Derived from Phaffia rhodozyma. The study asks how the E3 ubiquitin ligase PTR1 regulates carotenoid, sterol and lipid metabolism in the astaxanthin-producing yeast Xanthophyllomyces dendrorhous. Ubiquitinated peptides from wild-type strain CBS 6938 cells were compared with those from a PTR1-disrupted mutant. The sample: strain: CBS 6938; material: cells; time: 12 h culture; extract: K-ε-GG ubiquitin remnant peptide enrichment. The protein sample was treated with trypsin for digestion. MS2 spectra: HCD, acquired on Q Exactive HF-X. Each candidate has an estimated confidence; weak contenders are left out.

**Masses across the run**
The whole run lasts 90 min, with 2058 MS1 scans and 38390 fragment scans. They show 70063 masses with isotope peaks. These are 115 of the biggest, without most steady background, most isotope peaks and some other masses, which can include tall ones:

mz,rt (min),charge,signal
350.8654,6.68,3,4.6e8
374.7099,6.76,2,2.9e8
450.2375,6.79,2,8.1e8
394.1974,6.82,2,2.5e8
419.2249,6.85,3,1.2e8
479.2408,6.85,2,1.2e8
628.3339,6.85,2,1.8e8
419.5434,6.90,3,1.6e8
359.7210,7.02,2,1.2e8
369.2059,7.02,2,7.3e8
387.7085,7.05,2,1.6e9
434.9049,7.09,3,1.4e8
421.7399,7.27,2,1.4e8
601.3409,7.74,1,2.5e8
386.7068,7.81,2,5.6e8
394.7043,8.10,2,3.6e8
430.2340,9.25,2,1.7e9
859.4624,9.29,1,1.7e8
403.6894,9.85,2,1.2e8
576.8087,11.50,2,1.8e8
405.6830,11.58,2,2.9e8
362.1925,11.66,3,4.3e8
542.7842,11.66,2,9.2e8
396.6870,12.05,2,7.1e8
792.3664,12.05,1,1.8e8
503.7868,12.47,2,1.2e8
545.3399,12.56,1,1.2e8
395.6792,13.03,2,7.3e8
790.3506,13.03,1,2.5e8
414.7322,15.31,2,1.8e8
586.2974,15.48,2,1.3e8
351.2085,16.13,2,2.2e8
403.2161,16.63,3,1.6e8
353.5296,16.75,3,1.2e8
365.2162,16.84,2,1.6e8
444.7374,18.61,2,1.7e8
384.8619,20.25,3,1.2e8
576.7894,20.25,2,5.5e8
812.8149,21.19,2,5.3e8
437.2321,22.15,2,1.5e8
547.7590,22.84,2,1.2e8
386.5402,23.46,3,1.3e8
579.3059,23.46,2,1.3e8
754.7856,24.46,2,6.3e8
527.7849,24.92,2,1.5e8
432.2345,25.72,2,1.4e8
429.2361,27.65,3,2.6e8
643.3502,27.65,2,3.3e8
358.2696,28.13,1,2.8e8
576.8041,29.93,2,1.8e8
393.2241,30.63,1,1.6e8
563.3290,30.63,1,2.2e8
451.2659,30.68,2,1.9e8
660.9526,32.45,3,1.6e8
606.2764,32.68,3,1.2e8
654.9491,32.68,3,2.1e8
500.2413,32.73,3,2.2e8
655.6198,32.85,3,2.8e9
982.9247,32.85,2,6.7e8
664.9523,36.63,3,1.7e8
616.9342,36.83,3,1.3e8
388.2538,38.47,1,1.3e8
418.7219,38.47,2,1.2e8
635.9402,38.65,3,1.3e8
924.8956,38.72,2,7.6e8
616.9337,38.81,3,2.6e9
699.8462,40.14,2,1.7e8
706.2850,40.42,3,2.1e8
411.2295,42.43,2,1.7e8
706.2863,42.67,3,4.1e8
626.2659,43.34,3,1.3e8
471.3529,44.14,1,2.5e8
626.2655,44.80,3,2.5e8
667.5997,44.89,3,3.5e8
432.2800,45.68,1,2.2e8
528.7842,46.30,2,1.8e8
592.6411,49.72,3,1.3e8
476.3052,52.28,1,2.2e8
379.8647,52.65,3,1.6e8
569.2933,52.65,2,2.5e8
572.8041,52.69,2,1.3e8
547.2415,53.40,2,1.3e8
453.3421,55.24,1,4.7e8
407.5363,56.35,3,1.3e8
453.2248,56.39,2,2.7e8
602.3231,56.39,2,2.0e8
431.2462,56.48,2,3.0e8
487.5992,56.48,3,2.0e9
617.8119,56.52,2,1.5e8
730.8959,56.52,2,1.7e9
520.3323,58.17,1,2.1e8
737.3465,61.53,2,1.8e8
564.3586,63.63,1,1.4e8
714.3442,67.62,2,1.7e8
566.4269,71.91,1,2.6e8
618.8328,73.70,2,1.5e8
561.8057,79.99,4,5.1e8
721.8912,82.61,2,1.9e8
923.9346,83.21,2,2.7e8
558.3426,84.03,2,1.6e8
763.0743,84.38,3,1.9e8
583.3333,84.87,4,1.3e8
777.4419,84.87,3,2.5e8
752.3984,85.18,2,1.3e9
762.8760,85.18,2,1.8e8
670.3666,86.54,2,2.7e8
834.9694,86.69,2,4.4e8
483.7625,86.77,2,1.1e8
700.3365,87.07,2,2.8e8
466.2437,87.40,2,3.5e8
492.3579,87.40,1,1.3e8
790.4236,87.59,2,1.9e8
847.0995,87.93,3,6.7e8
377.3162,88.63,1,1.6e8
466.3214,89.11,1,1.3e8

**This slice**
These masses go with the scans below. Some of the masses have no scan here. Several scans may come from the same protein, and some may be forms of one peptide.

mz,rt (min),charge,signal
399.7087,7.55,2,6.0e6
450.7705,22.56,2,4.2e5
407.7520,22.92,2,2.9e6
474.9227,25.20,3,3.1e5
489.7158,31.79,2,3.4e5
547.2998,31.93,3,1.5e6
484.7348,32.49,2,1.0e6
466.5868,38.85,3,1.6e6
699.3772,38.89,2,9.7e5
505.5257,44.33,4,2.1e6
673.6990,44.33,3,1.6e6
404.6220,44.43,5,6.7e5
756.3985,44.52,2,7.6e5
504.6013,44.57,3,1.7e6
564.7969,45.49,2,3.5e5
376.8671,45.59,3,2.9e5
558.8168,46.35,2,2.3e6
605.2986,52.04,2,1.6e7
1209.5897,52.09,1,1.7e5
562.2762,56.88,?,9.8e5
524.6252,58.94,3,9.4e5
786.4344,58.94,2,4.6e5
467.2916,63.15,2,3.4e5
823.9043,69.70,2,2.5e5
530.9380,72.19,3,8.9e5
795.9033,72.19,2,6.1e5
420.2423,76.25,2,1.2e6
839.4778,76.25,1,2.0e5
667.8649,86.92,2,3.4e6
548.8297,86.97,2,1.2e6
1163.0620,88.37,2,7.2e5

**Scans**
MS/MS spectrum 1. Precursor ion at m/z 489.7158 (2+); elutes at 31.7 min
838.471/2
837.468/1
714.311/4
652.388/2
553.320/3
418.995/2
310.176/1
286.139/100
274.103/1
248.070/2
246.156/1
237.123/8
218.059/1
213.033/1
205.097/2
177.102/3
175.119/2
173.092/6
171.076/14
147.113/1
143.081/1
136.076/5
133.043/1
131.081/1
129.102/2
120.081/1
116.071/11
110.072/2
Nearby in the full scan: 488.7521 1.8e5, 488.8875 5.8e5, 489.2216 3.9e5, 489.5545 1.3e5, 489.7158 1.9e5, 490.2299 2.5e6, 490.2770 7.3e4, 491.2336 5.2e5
Peptide call: TYSADMYK
Match probability: 0.90
Next best: none found
Protein: Uncharacterized protein (A0A0F7SPR6, Phaffia rhodozyma)
Identified fragments: 129.102 = y1-H2O, 136.076 = imm(Y), 147.113 = y1, 237.123 = a2, 310.176 = y2, 714.311 = y6

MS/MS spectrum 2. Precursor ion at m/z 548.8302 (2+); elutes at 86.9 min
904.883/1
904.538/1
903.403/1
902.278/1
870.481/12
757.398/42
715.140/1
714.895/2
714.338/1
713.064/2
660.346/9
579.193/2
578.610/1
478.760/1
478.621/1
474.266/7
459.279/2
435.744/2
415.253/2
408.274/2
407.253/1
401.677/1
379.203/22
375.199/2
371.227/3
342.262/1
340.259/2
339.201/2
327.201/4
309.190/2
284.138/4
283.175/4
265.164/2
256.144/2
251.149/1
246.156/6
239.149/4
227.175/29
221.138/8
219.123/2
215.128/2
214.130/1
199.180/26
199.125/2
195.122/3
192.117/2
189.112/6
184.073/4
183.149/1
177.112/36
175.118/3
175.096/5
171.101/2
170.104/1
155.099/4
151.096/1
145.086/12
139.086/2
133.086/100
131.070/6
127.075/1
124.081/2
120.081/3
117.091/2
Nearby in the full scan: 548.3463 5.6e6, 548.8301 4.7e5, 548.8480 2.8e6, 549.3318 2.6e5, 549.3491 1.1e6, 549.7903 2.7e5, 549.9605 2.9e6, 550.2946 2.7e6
Peptide call: LILPWVEAR
Match probability: 0.99
Next best: none found
Protein: Clathrin heavy chain (A0A0F7SQW9, Phaffia rhodozyma)
Identified fragments: 175.118 = y1, 199.180 = a2, 227.175 = b2, 246.156 = y2, 340.259 = b3, 375.199 = y3, 379.203 = y6^2, 435.744 = y7^2, 474.266 = y4, 660.346 = y5, 757.398 = y6, 870.481 = y7

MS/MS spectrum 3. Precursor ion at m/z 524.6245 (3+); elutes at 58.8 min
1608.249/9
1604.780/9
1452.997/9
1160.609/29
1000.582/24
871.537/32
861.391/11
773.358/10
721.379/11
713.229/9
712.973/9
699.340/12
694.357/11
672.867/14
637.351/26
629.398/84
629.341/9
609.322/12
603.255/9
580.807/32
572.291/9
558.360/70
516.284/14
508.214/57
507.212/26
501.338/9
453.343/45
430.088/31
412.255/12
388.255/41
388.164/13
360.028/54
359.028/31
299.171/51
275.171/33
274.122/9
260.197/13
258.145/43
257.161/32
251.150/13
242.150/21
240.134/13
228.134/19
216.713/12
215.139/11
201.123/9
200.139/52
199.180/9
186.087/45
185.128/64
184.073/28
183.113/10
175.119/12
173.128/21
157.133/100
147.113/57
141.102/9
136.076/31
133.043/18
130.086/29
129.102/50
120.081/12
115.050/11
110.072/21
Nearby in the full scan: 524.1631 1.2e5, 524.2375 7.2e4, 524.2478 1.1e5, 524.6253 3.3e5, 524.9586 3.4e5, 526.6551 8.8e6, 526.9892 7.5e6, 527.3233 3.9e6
Peptide call: IANLC(+57.02)EK(+114.04)AGLLQK
Match probability: 0.99
Next best: none found
Protein: Clathrin heavy chain (A0A0F7SQW9, Phaffia rhodozyma)
Identified fragments: 129.102 = y1-H2O, 130.086 = y1-NH3, 133.043 = imm(C(cam)), 147.113 = y1, 157.133 = a2, 185.128 = b2, 186.087 = internal AN, 200.139 = internal NL-CO, 228.134 = internal NL, 242.150 = internal LQ, 257.161 = y2-H2O, 258.145 = y2-NH3, 274.122 = internal LC(+57.02), 275.171 = y2, 299.171 = b3, 388.164 = internal NLC(+57.02), 388.255 = y3, 412.255 = b4, 501.338 = y4, 558.360 = y5, 572.291 = b5, 580.807 = y9^2, 603.255 = internal C(+57.02)EK(+114.04)A, 629.398 = y6, 637.351 = y10^2, 721.379 = y12-NH3^2, 871.537 = y7, 1000.582 = y8, 1160.609 = y9

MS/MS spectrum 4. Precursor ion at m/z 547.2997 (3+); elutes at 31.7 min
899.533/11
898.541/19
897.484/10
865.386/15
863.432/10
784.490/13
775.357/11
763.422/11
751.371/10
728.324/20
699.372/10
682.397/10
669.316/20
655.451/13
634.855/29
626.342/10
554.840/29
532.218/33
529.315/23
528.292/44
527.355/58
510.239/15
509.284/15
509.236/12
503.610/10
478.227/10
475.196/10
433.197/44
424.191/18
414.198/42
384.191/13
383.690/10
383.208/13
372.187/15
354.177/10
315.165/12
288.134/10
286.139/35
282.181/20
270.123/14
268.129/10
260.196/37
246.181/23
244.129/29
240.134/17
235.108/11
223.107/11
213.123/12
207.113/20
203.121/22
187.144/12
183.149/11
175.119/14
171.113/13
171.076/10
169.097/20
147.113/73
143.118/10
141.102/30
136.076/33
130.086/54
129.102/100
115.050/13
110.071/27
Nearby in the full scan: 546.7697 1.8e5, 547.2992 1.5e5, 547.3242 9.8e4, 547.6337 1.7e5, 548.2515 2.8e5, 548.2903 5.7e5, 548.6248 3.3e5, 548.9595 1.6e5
Peptide call: K(+114.04)EC(+57.02)PLNEKPAIVK
Match probability: 0.99
Next best: none found
Protein: 40s ribosomal protein s15 (A0A0F7SH42, Phaffia rhodozyma)
Identified fragments: 129.102 = y1-H2O, 130.086 = y1-NH3, 147.113 = y1, 246.181 = y2, 282.181 = internal PAI, 354.177 = b2-H2O, 372.187 = b2, 527.355 = y5, 532.218 = b3, 554.840 = y10^2, 626.342 = y11-NH3^2, 634.855 = y11^2, 655.451 = y6, 699.372 = y12^2, 784.490 = y7, 898.541 = y8

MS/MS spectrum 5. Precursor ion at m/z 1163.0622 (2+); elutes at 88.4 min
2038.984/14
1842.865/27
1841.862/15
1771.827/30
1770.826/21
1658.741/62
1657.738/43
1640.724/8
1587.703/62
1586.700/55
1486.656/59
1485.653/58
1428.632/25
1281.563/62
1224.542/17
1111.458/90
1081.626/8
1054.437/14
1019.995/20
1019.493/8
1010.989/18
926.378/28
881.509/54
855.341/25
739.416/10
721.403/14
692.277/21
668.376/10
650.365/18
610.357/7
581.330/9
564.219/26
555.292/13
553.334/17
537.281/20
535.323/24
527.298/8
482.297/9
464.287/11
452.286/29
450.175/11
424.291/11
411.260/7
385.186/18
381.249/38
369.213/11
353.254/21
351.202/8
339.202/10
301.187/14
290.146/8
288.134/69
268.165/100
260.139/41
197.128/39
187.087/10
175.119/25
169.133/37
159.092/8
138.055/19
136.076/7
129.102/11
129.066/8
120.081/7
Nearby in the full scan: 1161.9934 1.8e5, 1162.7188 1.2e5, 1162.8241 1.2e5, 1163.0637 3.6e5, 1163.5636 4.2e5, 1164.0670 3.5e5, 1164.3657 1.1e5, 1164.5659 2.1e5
Peptide call: TWPVALATGFGIGQAYQNC(+57.02)DR
Match probability: 0.99
Next best: none found
Protein: MICOS complex subunit MIC10 (A0A0F7STY5, Phaffia rhodozyma)
Identified fragments: 120.081 = imm(F), 136.076 = imm(Y), 159.092 = imm(W), 169.133 = internal PV-CO, 175.119 = y1, 197.128 = internal PV, 260.139 = a2, 268.165 = internal PVA, 288.134 = b2, 290.146 = y2, 381.249 = internal PVAL, 385.186 = b3, 450.175 = y3, 452.286 = internal PVALA, 527.298 = a5, 537.281 = b5-H2O, 553.334 = internal PVALAT, 555.292 = b5, 564.219 = y4, 650.365 = b6-H2O, 668.376 = b6, 692.277 = y5, 721.403 = b7-H2O, 739.416 = b7, 855.341 = y6, 926.378 = y7, 1010.989 = y19-NH3^2, 1019.493 = y19^2, 1054.437 = y8, 1111.458 = y9, 1224.542 = y10, 1281.563 = y11, 1428.632 = y12, 1485.653 = y13, 1486.656 = y13+i, 1586.700 = y14, 1587.703 = y14+i, 1640.724 = y15-NH3, 1657.738 = y15, 1658.741 = y15+i, 1770.826 = y16, 1771.827 = y16+i, 1841.862 = y17, 1842.865 = y17+i

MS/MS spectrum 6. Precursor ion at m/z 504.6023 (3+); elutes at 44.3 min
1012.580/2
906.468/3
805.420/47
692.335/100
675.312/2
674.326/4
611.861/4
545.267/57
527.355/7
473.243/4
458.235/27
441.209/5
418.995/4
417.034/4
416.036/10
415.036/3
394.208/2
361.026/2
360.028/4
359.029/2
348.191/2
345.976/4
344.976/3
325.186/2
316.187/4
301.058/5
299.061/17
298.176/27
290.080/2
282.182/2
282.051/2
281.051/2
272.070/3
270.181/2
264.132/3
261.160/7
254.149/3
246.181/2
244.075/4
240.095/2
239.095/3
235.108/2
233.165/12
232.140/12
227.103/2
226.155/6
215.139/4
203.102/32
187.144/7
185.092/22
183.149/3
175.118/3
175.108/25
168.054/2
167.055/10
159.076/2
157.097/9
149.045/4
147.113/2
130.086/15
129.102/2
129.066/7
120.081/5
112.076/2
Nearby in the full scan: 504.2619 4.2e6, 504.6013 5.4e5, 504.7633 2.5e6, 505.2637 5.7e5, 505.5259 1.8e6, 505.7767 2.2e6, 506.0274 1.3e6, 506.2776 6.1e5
Against scan 4, this peptide measures about 128.09 Da lighter. The peaks in common include scan 4's y1, y2 and y5.
Peptide call: EC(+57.02)PLNEK(+114.04)PAIVK
Match probability: 0.90
Next best: none found
Protein: 40s ribosomal protein s15 (A0A0F7SH42, Phaffia rhodozyma)
Identified fragments: 129.102 = y1-H2O, 130.086 = y1-NH3, 147.113 = y1, 246.181 = y2, 272.070 = b2-H2O, 290.080 = b2, 527.355 = y5, 611.861 = y10^2, 1012.580 = y8

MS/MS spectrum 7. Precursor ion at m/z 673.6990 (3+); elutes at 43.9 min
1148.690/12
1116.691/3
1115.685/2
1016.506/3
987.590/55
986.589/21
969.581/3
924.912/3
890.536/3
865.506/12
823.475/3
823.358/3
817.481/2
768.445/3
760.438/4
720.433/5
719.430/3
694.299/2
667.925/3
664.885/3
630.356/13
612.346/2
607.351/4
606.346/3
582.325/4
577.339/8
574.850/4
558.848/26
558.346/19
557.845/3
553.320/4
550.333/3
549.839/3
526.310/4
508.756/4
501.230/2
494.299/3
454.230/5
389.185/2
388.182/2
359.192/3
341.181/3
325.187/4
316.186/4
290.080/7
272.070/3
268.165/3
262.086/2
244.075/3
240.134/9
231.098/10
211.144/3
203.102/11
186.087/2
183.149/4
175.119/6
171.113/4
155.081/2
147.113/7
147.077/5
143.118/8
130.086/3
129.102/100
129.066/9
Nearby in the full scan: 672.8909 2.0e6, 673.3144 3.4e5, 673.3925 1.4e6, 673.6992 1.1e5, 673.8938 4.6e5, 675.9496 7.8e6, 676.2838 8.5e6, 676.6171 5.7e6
Peptide call: EC(+57.02)PLNEKPAIVK(+114.04)THLR
Match probability: 0.90
Next best: none found
Protein: 40s ribosomal protein s15 (A0A0F7SH42, Phaffia rhodozyma)
Identified fragments: 175.119 = y1, 262.086 = a2, 272.070 = b2-H2O, 290.080 = b2, 526.310 = y4, 574.850 = y9^2, 577.339 = y14^3, 760.438 = y12^2, 768.445 = y5, 865.506 = y14^2, 1148.690 = y9
Probable second peptide in the scan: TEKPGLLGTTSIK/2 at m/z 672.89, with 147.113 = y1, 231.098 = b2, 359.192 = b3, 606.346 = y6, 719.430 = y7, 986.589 = y10

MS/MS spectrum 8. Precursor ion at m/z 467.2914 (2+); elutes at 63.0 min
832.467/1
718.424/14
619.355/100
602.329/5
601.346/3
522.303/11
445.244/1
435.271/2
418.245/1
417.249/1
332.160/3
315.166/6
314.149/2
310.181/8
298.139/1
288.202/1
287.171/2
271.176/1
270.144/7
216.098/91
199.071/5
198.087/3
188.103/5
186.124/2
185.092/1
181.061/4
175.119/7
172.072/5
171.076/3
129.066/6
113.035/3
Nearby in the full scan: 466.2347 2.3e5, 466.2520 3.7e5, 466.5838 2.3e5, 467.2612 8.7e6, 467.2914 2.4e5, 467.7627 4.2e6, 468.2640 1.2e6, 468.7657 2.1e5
Peptide call: LAVLLYNK
Match probability: 0.60
Next best: anything else, 0.40
Protein: Clathrin heavy chain (A0A0F7SQW9, Phaffia rhodozyma), if the peptide is right
Identified fragments: none made

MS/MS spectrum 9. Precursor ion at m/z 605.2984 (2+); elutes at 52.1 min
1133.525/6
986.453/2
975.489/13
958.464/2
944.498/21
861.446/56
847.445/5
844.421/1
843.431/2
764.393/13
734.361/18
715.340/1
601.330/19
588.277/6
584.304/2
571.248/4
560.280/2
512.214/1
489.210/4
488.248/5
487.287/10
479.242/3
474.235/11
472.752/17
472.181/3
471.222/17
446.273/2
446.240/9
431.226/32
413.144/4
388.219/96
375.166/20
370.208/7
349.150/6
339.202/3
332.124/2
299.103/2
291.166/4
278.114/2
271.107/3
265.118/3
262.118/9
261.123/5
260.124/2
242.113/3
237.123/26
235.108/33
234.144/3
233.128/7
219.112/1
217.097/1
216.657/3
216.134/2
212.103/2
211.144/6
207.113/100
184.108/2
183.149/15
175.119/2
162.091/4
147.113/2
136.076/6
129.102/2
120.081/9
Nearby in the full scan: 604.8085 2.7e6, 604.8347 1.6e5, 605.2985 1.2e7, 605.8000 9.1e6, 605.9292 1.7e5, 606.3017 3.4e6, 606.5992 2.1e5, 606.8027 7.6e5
Peptide call: SFNPYNVPGSK
Match probability: 0.99
Next best: none found
Protein: MICOS complex subunit MIC10 (A0A0F7STY5, Phaffia rhodozyma)
Identified fragments: 120.081 = imm(F), 129.102 = y1-H2O, 136.076 = imm(Y), 147.113 = y1, 184.108 = internal NP-CO, 207.113 = a2, 212.103 = internal NP, 216.134 = y2-H2O, 217.097 = b2-H2O, 233.128 = internal PY-CO, 234.144 = y2, 235.108 = b2, 242.113 = internal PGS, 261.123 = internal PY, 262.118 = internal FN, 278.114 = internal YN, 291.166 = y3, 332.124 = b3-NH3, 349.150 = b3, 370.208 = y4-H2O, 375.166 = internal NPY, 388.219 = y4, 431.226 = y8^2, 474.235 = internal PYNV, 479.242 = y9-H2O^2, 487.287 = y5, 488.248 = y9^2, 489.210 = internal NPYN, 584.304 = y6-NH3, 601.330 = y6, 764.393 = y7, 843.431 = y8-H2O, 844.421 = y8-NH3, 861.446 = y8, 958.464 = y9-NH3, 975.489 = y9

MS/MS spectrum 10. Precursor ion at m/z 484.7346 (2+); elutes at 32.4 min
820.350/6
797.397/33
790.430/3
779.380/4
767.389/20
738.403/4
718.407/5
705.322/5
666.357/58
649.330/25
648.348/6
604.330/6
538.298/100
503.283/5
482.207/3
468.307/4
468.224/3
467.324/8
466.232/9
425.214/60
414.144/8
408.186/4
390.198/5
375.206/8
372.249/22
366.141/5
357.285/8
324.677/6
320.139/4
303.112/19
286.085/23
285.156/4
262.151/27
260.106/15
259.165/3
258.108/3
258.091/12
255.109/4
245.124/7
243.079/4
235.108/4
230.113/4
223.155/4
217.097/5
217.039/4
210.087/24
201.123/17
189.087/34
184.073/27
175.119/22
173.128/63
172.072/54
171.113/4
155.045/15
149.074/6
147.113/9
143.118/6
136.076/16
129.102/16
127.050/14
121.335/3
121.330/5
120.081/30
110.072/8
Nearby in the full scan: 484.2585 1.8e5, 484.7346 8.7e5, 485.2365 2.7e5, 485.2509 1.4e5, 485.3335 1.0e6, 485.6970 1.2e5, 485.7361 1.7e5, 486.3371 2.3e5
Peptide call: GNMQLYSR
Match probability: 0.99
Next best: none found
Protein: Clathrin heavy chain (A0A0F7SQW9, Phaffia rhodozyma)
Identified fragments: 136.076 = imm(Y), 155.045 = b2-NH3, 172.072 = b2, 175.119 = y1, 245.124 = y2-NH3, 260.106 = internal MQ, 262.151 = y2, 286.085 = b3-NH3, 303.112 = b3, 324.677 = y5-H2O^2, 390.198 = y6-H2O^2, 408.186 = y3-NH3, 414.144 = b4-NH3, 425.214 = y3, 538.298 = y4, 648.348 = y5-H2O, 649.330 = y5-NH3, 666.357 = y5, 779.380 = y6-H2O, 797.397 = y6

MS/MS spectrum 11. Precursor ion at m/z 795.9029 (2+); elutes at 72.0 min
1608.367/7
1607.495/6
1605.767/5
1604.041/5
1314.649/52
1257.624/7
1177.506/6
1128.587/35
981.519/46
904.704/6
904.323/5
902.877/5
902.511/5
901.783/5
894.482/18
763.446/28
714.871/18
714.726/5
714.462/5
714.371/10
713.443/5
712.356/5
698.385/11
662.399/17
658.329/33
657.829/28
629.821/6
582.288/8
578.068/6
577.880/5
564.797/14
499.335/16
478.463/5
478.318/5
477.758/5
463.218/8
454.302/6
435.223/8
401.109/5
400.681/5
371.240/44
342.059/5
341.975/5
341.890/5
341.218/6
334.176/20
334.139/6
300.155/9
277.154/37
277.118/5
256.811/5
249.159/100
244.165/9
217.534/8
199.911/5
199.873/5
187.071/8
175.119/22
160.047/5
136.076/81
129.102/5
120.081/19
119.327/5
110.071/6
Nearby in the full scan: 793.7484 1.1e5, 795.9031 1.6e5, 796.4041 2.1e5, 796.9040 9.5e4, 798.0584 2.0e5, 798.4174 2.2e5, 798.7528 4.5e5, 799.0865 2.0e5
Peptide call: YLGEFSMTYKPVR
Match probability: 0.99
Next best: none found
Protein: 40s ribosomal protein s15 (A0A0F7SH42, Phaffia rhodozyma)
Identified fragments: 120.081 = imm(F), 136.076 = imm(Y), 175.119 = y1, 187.071 = internal GE, 249.159 = a2, 277.118 = internal EF, 277.154 = b2, 300.155 = internal LGE, 334.139 = internal GEF, 334.176 = b3, 371.240 = y3, 435.223 = a4, 463.218 = b4, 499.335 = y4, 564.797 = y9^2, 657.829 = y11^2, 658.329 = y11^2+i, 662.399 = y5, 714.371 = y12^2, 763.446 = y6, 894.482 = y7, 981.519 = y8, 1128.587 = y9, 1257.624 = y10, 1314.649 = y11

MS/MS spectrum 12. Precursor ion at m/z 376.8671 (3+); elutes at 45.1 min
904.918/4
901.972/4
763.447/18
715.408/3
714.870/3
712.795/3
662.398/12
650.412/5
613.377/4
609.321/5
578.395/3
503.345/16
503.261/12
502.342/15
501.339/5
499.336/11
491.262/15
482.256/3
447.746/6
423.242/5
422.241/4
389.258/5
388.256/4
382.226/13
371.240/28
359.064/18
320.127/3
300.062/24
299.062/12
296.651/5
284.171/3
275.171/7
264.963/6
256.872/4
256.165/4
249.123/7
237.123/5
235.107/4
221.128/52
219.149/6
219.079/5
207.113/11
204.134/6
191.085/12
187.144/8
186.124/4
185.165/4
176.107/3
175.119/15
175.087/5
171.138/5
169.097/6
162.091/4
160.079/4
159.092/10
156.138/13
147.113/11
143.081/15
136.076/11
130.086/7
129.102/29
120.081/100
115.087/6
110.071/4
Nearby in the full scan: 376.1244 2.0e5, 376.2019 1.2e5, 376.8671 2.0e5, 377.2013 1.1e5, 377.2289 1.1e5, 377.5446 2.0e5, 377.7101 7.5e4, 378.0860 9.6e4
Relative to scan 11, the neutral mass is about 462.21 Da lighter. Recurring here: that scan's y1, y3, y4, y5 and y6.
Peptide call: FSMTYKPVR
Match probability: 0.99
Next best: none found
Protein: 40s ribosomal protein s15 (A0A0F7SH42, Phaffia rhodozyma)
Identified fragments: 120.081 = imm(F), 136.076 = imm(Y), 175.119 = y1, 186.124 = y3^2, 207.113 = a2, 235.107 = b2, 320.127 = internal SMT, 371.240 = y3, 382.226 = y6^2, 447.746 = y7^2, 482.256 = y8-H2O^2, 491.262 = y8^2, 499.336 = y4, 662.398 = y5, 763.447 = y6

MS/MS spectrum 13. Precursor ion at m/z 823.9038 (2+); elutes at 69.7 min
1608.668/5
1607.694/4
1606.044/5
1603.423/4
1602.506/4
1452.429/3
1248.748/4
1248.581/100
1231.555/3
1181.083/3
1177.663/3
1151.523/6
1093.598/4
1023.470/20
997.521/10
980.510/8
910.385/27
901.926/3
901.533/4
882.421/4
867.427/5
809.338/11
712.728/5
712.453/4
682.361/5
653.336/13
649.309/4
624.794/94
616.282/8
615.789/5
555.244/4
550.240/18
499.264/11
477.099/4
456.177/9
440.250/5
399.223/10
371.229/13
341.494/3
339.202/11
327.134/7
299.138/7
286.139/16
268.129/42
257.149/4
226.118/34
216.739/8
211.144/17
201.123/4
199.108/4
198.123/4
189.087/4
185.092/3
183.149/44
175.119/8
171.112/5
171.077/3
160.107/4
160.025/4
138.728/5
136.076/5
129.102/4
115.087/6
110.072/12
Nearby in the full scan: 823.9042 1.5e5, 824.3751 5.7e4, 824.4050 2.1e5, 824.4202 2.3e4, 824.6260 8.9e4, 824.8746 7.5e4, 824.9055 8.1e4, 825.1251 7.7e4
Peptide call: TSPIPQLTC(+57.02)VGSAC(+57.02)R
Match probability: 0.99
Next best: none found
Protein: Store-operated calcium entry-associated regulatory factor (A0A0F7SUA0, Phaffia rhodozyma)
Identified fragments: 171.077 = b2-H2O, 175.119 = y1, 183.149 = internal PI-CO, 185.092 = internal SP, 189.087 = b2, 198.123 = internal PQ-CO, 211.144 = internal PI, 226.118 = internal PQ, 268.129 = b3-H2O, 286.139 = b3, 339.202 = internal IPQ, 371.229 = a4, 399.223 = b4, 440.250 = internal PQLT, 550.240 = y5, 615.789 = y11-H2O^2, 616.282 = y11-NH3^2, 624.794 = y11^2, 649.309 = y6, 809.338 = y7, 910.385 = y8, 1023.470 = y9, 1151.523 = y10, 1231.555 = y11-NH3, 1248.581 = y11

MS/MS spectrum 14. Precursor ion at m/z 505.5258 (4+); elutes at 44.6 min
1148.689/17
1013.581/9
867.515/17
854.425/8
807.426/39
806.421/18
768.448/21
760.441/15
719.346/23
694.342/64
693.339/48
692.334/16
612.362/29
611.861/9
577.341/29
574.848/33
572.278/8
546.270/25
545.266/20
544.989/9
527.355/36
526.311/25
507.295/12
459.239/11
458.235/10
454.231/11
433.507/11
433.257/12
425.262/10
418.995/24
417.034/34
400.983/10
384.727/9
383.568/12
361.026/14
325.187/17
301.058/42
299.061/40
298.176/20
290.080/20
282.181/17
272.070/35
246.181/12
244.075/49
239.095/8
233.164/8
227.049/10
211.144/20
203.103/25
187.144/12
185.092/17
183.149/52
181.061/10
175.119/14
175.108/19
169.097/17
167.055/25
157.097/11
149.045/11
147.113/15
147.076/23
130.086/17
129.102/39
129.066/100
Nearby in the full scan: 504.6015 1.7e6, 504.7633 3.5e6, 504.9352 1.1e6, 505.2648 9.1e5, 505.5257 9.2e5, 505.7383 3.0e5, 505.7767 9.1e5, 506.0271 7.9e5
The same neutral mass as scan 7, in a different charge state. Recurring here: that scan's b2, y1, y4, y5, y9, y9^2, y12^2 and y14^3.
Peptide call: EC(+57.02)PLNEKPAIVK(+114.04)THLR
Match probability: 0.99
Next best: none found
Protein: 40s ribosomal protein s15 (A0A0F7SH42, Phaffia rhodozyma)
Identified fragments: 175.119 = y1, 272.070 = b2-H2O, 290.080 = b2, 383.568 = y9^3, 384.727 = y5^2, 425.262 = y3, 433.257 = y14^4, 433.507 = y14^4+i, 507.295 = y12^3, 526.311 = y4, 544.989 = y13^3, 574.848 = y9^2, 577.341 = y14^3, 760.441 = y12^2, 768.448 = y5, 867.515 = y6, 1148.689 = y9

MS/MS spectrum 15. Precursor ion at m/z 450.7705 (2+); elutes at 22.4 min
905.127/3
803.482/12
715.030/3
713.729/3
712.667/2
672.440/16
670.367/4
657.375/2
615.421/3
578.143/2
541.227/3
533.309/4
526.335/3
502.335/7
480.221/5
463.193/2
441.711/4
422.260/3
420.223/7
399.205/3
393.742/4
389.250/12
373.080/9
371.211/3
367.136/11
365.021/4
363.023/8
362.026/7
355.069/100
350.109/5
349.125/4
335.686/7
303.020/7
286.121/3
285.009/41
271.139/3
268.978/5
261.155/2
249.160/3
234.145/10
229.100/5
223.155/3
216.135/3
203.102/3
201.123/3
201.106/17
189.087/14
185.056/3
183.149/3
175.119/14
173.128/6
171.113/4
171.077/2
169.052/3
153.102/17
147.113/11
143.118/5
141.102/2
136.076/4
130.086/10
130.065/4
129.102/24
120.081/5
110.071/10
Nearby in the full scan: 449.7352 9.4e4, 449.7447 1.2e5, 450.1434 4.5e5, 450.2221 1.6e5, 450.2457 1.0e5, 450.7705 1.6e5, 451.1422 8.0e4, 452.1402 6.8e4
Peptide call: PMGLIK(+114.04)K
Match probability: 0.99
Next best: none found
Protein: 40s ribosomal protein s15 (A0A0F7SH42, Phaffia rhodozyma)
Identified fragments: 129.102 = y1-H2O, 130.086 = y1-NH3, 147.113 = y1, 201.106 = a2, 229.100 = b2, 286.121 = b3, 371.211 = a4, 389.250 = y2, 399.205 = b4, 502.335 = y3, 615.421 = y4, 672.440 = y5, 803.482 = y6

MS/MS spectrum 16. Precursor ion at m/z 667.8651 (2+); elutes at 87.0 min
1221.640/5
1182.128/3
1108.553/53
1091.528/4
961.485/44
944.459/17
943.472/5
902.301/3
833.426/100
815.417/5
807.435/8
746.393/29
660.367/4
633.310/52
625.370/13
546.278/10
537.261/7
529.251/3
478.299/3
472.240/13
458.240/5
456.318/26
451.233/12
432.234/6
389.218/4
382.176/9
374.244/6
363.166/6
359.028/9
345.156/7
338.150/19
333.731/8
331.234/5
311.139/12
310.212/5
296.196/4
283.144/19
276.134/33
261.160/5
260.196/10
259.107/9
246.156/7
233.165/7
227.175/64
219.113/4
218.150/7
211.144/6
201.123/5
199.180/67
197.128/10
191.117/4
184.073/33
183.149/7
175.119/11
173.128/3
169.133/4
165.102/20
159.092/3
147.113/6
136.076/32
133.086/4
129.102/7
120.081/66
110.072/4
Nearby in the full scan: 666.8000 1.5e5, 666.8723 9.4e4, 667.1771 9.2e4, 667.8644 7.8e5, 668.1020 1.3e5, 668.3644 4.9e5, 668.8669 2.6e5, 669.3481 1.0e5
Peptide call: LLFQSISNWAR
Match probability: 0.99
Next best: none found
Protein: Clathrin heavy chain (A0A0F7SQW9, Phaffia rhodozyma)
Identified fragments: 120.081 = imm(F), 159.092 = imm(W), 173.128 = internal SI-CO, 175.119 = y1, 199.180 = a2, 201.123 = internal SI, 227.175 = b2, 233.165 = internal LF-CO, 246.156 = y2, 261.160 = internal LF, 276.134 = internal FQ, 345.156 = internal FQS-H2O, 363.166 = internal FQS, 374.244 = b3, 389.218 = internal LFQ, 432.234 = y3, 472.240 = y8-H2O^2, 529.251 = y4-NH3, 546.278 = y4, 633.310 = y5, 746.393 = y6, 815.417 = y7-H2O, 833.426 = y7, 943.472 = y8-H2O, 944.459 = y8-NH3, 961.485 = y8, 1091.528 = y9-NH3, 1108.553 = y9, 1221.640 = y10

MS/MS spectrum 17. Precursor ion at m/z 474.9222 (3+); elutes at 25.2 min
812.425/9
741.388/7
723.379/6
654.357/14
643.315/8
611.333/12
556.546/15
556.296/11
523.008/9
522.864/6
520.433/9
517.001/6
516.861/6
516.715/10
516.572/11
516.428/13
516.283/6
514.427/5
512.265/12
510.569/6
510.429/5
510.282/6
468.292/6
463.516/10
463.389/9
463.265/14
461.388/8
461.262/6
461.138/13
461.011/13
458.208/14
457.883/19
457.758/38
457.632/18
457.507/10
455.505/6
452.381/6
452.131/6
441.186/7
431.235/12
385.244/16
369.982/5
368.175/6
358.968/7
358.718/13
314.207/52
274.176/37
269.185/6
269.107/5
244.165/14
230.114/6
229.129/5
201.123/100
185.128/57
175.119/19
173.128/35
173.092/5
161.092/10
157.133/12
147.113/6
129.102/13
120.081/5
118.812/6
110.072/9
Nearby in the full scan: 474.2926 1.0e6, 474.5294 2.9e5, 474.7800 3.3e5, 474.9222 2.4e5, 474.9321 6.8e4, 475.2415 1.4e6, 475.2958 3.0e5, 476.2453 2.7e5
Peptide call: RPITADSAVMHPK
Match probability: 0.90
Next best: none found
Protein: Clathrin heavy chain (A0A0F7SQW9, Phaffia rhodozyma)
Identified fragments: 110.072 = imm(H), 129.102 = y1-H2O, 147.113 = y1, 175.119 = b3-H2O^2, 244.165 = y2, 468.292 = b4, 512.265 = y4, 611.333 = y5, 654.357 = b6, 723.379 = b7-H2O, 741.388 = b7, 812.425 = b8

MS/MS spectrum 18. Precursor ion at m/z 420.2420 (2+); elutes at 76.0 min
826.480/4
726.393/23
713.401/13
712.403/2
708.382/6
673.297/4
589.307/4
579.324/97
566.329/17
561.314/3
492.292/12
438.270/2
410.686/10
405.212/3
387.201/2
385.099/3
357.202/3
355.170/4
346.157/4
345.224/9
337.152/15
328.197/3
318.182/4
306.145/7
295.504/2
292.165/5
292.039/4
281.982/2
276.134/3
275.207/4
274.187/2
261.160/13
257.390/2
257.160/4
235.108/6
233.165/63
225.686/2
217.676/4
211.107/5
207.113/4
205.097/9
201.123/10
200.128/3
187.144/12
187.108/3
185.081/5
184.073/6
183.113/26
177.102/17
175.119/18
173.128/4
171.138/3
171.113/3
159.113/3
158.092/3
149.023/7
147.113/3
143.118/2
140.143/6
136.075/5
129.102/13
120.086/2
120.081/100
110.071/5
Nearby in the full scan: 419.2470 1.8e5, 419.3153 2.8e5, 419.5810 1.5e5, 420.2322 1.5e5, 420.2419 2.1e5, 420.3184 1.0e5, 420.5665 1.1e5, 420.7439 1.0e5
Peptide call: LFSFAVR
Match probability: 0.99
Next best: none found
Protein: Clathrin heavy chain (A0A0F7SQW9, Phaffia rhodozyma)
Identified fragments: 120.081 = imm(F), 143.118 = internal AV-CO, 158.092 = y1-NH3, 171.113 = internal AV, 175.119 = y1, 207.113 = internal FS-CO, 233.165 = a2, 235.108 = internal FS, 257.160 = y2-NH3, 261.160 = b2, 274.187 = y2, 306.145 = internal SFA, 318.182 = internal FAV, 328.197 = y3-NH3, 345.224 = y3, 405.212 = internal SFAV, 492.292 = y4, 561.314 = y5-H2O, 579.324 = y5, 708.382 = y6-H2O, 726.393 = y6

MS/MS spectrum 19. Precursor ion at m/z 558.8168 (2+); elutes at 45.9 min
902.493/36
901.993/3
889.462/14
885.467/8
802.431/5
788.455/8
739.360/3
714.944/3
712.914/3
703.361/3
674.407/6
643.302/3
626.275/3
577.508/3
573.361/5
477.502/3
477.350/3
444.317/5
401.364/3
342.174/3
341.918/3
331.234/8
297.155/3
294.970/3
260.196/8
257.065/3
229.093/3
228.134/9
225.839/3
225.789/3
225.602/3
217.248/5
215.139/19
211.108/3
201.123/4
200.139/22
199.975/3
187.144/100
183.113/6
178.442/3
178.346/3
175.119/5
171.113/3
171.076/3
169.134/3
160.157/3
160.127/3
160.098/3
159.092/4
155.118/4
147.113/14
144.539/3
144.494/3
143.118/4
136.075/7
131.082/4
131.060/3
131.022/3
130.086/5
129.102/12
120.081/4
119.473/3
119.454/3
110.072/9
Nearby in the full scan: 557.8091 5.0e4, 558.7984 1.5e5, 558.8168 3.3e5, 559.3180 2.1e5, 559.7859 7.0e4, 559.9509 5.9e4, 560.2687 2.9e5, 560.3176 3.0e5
Peptide call: TLNNTELAIK
Match probability: 0.99
Next best: none found
Protein: Clathrin heavy chain (A0A0F7SQW9, Phaffia rhodozyma)
Identified fragments: 129.102 = y1-H2O, 130.086 = y1-NH3, 147.113 = y1, 187.144 = a2, 200.139 = internal LN-CO, 215.139 = b2, 228.134 = internal LN, 229.093 = internal NN, 260.196 = y2, 331.234 = y3, 444.317 = y4, 573.361 = y5, 674.407 = y6, 788.455 = y7, 885.467 = y8-NH3, 902.493 = y8

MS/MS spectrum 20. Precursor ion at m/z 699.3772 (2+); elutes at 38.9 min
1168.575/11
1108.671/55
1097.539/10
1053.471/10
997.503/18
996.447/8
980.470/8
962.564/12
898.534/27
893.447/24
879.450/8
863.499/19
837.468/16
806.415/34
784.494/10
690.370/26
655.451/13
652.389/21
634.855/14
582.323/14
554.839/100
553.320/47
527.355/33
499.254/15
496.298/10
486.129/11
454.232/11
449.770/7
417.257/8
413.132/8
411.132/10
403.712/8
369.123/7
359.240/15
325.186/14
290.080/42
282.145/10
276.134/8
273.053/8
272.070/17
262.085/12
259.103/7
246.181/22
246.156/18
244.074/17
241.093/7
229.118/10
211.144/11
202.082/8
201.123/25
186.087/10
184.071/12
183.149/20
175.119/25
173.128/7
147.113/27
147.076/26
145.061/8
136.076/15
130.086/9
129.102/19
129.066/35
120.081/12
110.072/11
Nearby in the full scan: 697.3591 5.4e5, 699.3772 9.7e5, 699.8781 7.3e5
Compared with scan 6, the neutral mass is about 114.05 Da lighter. Recurring here: that scan's b2, y1, y2 and y5. Shifted by that mass, divided by the ion's charge: scan 6's y8 to 898.534, y10^2 to 554.839.
Peptide call: EC(+57.02)PLNEKPAIVK
Match probability: 0.99
Next best: none found
Protein: 40s ribosomal protein s15 (A0A0F7SH42, Phaffia rhodozyma)
Identified fragments: 129.102 = y1-H2O, 130.086 = y1-NH3, 147.113 = y1, 246.181 = y2, 262.085 = a2, 272.070 = b2-H2O, 290.080 = b2, 325.186 = internal PLN, 369.123 = b3-H2O, 449.770 = y8^2, 454.232 = internal PLNE, 527.355 = y5, 554.839 = y10^2, 582.323 = internal PLNEK, 634.855 = y11^2, 655.451 = y6, 690.370 = parent-H2O^2, 784.494 = y7, 898.534 = y8, 1108.671 = y10

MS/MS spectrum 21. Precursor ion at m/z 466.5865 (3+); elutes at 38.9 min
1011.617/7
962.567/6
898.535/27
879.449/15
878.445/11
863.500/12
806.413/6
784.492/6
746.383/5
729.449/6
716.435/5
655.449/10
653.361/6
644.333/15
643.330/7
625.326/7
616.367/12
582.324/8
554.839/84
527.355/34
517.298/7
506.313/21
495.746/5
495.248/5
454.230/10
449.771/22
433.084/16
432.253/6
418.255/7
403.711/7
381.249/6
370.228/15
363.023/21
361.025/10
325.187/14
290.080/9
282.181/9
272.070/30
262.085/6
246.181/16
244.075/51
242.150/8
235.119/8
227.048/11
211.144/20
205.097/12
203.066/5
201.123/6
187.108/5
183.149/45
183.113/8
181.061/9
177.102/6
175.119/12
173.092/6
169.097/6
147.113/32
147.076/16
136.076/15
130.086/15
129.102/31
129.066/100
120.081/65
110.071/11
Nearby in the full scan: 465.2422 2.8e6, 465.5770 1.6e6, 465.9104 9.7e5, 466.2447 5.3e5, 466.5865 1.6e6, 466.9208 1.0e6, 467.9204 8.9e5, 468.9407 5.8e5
Same neutral mass as scan 20, in a different charge state and at about the same time. The peaks in common include that scan's y1, y2, y5, y6, y7, y8, y8^2 and y10^2.
Peptide call: EC(+57.02)PLNEKPAIVK
Match probability: 0.99
Next best: none found
Protein: 40s ribosomal protein s15 (A0A0F7SH42, Phaffia rhodozyma)
Identified fragments: 129.102 = y1-H2O, 130.086 = y1-NH3, 147.113 = y1, 246.181 = y2, 262.085 = a2, 272.070 = b2-H2O, 282.181 = internal PAI, 290.080 = b2, 325.187 = internal PLN, 370.228 = y10^3, 381.249 = internal PAIV, 449.771 = y8^2, 454.230 = internal PLNE, 506.313 = y9^2, 527.355 = y5, 554.839 = y10^2, 582.324 = internal PLNEK, 655.449 = y6, 784.492 = y7, 898.535 = y8, 1011.617 = y9

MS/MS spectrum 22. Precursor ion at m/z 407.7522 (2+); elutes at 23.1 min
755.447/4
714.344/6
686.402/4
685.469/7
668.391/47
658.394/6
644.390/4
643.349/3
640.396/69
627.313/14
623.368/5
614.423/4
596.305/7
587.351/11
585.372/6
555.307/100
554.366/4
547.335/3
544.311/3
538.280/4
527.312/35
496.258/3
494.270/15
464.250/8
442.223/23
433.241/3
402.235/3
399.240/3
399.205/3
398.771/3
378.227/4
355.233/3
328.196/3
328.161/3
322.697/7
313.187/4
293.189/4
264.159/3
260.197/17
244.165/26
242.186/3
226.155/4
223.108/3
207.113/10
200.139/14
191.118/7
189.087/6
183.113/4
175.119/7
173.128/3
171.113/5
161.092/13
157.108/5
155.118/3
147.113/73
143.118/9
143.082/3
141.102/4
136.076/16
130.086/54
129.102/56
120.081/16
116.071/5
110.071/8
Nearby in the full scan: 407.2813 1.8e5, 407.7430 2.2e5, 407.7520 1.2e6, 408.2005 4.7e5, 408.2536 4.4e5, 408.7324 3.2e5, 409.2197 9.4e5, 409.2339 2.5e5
Peptide call: RPMGLIK
Match probability: 0.98
Next best: none found
Protein: 40s ribosomal protein s15 (A0A0F7SH42, Phaffia rhodozyma)
Identified fragments: 129.102 = y1-H2O, 130.086 = y1-NH3, 143.118 = internal GL-CO, 147.113 = y1, 171.113 = internal GL, 242.186 = y2-H2O, 260.197 = y2, 399.205 = internal PMGL, 399.240 = parent-NH3^2, 442.223 = b4, 527.312 = a5, 538.280 = b5-NH3, 544.311 = y5-NH3, 555.307 = b5, 640.396 = a6, 658.394 = y6, 668.391 = b6

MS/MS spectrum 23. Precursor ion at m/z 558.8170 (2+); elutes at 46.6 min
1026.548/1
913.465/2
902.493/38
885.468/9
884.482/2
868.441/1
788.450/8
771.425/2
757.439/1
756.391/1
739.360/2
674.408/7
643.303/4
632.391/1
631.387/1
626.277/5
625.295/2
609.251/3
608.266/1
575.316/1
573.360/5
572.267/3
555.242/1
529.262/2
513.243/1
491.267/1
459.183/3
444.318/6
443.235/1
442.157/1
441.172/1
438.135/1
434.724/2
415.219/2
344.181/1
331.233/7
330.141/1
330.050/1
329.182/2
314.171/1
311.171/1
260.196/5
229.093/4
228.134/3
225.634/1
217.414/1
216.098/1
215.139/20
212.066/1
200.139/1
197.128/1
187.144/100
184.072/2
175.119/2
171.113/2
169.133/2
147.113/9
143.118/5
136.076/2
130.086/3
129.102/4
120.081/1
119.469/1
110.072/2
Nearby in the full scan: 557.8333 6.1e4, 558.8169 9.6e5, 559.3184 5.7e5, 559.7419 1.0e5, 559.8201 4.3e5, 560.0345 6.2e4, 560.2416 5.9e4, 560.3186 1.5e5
Same precursor as scan 19. Recurring here: scan 19's y1, y2, y3, y4, y5, y6, y7 and y8.
Peptide call: TLNNTELAIK
Match probability: 0.99
Next best: none found
Protein: Clathrin heavy chain (A0A0F7SQW9, Phaffia rhodozyma)
Identified fragments: 129.102 = y1-H2O, 130.086 = y1-NH3, 147.113 = y1, 187.144 = a2, 197.128 = b2-H2O, 200.139 = internal LN-CO, 215.139 = b2, 216.098 = internal NT, 228.134 = internal LN, 229.093 = internal NN, 260.196 = y2, 311.171 = b3-H2O, 314.171 = internal ELA, 329.182 = b3, 330.141 = internal NNT, 331.233 = y3, 344.181 = internal TEL, 415.219 = internal TELA, 443.235 = y8-NH3^2, 444.318 = y4, 459.183 = internal NNTE, 573.360 = y5, 674.408 = y6, 771.425 = y7-NH3, 788.450 = y7, 884.482 = y8-H2O, 885.468 = y8-NH3, 902.493 = y8

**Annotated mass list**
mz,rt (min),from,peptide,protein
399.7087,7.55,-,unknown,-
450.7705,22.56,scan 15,PMGLIK(+114.04)K,40s ribosomal protein s15 (A0A0F7SH42)
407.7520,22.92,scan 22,RPMGLIK,40s ribosomal protein s15 (A0A0F7SH42)
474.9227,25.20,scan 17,RPITADSAVMHPK,Clathrin heavy chain (A0A0F7SQW9)
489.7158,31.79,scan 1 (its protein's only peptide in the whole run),TYSADMYK,Uncharacterized protein (A0A0F7SPR6) (rests on one peptide)
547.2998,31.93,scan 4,K(+114.04)EC(+57.02)PLNEKPAIVK,40s ribosomal protein s15 (A0A0F7SH42)
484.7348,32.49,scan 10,GNMQLYSR,Clathrin heavy chain (A0A0F7SQW9)
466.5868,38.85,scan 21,EC(+57.02)PLNEKPAIVK,40s ribosomal protein s15 (A0A0F7SH42)
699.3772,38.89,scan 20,EC(+57.02)PLNEKPAIVK,40s ribosomal protein s15 (A0A0F7SH42)
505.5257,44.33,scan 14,EC(+57.02)PLNEKPAIVK(+114.04)THLR,40s ribosomal protein s15 (A0A0F7SH42)
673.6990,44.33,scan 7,EC(+57.02)PLNEKPAIVK(+114.04)THLR,40s ribosomal protein s15 (A0A0F7SH42)
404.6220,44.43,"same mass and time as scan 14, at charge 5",EC(+57.02)PLNEKPAIVK(+114.04)THLR,40s ribosomal protein s15 (A0A0F7SH42)
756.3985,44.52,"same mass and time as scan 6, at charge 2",EC(+57.02)PLNEK(+114.04)PAIVK,40s ribosomal protein s15 (A0A0F7SH42)
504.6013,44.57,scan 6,EC(+57.02)PLNEK(+114.04)PAIVK,40s ribosomal protein s15 (A0A0F7SH42)
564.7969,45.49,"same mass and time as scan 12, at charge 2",FSMTYKPVR,40s ribosomal protein s15 (A0A0F7SH42)
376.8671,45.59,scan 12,FSMTYKPVR,40s ribosomal protein s15 (A0A0F7SH42)
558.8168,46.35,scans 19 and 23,TLNNTELAIK,Clathrin heavy chain (A0A0F7SQW9)
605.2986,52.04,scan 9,SFNPYNVPGSK,MICOS complex subunit MIC10 (A0A0F7STY5)
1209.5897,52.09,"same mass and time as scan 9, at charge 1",SFNPYNVPGSK,MICOS complex subunit MIC10 (A0A0F7STY5)
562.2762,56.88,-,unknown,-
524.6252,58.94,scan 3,IANLC(+57.02)EK(+114.04)AGLLQK,Clathrin heavy chain (A0A0F7SQW9)
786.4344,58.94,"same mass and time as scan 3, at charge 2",IANLC(+57.02)EK(+114.04)AGLLQK,Clathrin heavy chain (A0A0F7SQW9)
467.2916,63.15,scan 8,LAVLLYNK (uncertain),"Clathrin heavy chain (A0A0F7SQW9), if the peptide is right"
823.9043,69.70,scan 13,TSPIPQLTC(+57.02)VGSAC(+57.02)R,Store-operated calcium entry-associated regulatory factor (A0A0F7SUA0)
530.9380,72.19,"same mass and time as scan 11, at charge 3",YLGEFSMTYKPVR,40s ribosomal protein s15 (A0A0F7SH42)
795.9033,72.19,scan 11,YLGEFSMTYKPVR,40s ribosomal protein s15 (A0A0F7SH42)
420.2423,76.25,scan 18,LFSFAVR,Clathrin heavy chain (A0A0F7SQW9)
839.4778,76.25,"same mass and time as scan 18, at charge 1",LFSFAVR,Clathrin heavy chain (A0A0F7SQW9)
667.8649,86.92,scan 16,LLFQSISNWAR,Clathrin heavy chain (A0A0F7SQW9)
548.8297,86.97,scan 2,LILPWVEAR,Clathrin heavy chain (A0A0F7SQW9)
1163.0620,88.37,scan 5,TWPVALATGFGIGQAYQNC(+57.02)DR,MICOS complex subunit MIC10 (A0A0F7STY5)

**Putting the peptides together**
- Scans 2, 3, 10, 16, 17, 18, 19 and 23: 7 peptides of Clathrin heavy chain (A0A0F7SQW9, Phaffia rhodozyma). These scans cover residues 60-72, 179-186, 215-221, 340-349, 613-625, 857-865 and 1216-1226 of its 1673 residues. Scan 8 may belong here too.
- Scans 4, 6, 7, 11, 12, 14, 15, 20, 21 and 22: 7 peptides of 40s ribosomal protein s15 (A0A0F7SH42, Phaffia rhodozyma). These scans cover residues 78-85, 91-107 and 141-153 of its 171 residues.
- Scans 5 and 9: 2 peptides of MICOS complex subunit MIC10 (A0A0F7STY5, Phaffia rhodozyma). These scans cover residues 53-84 of its 94 residues.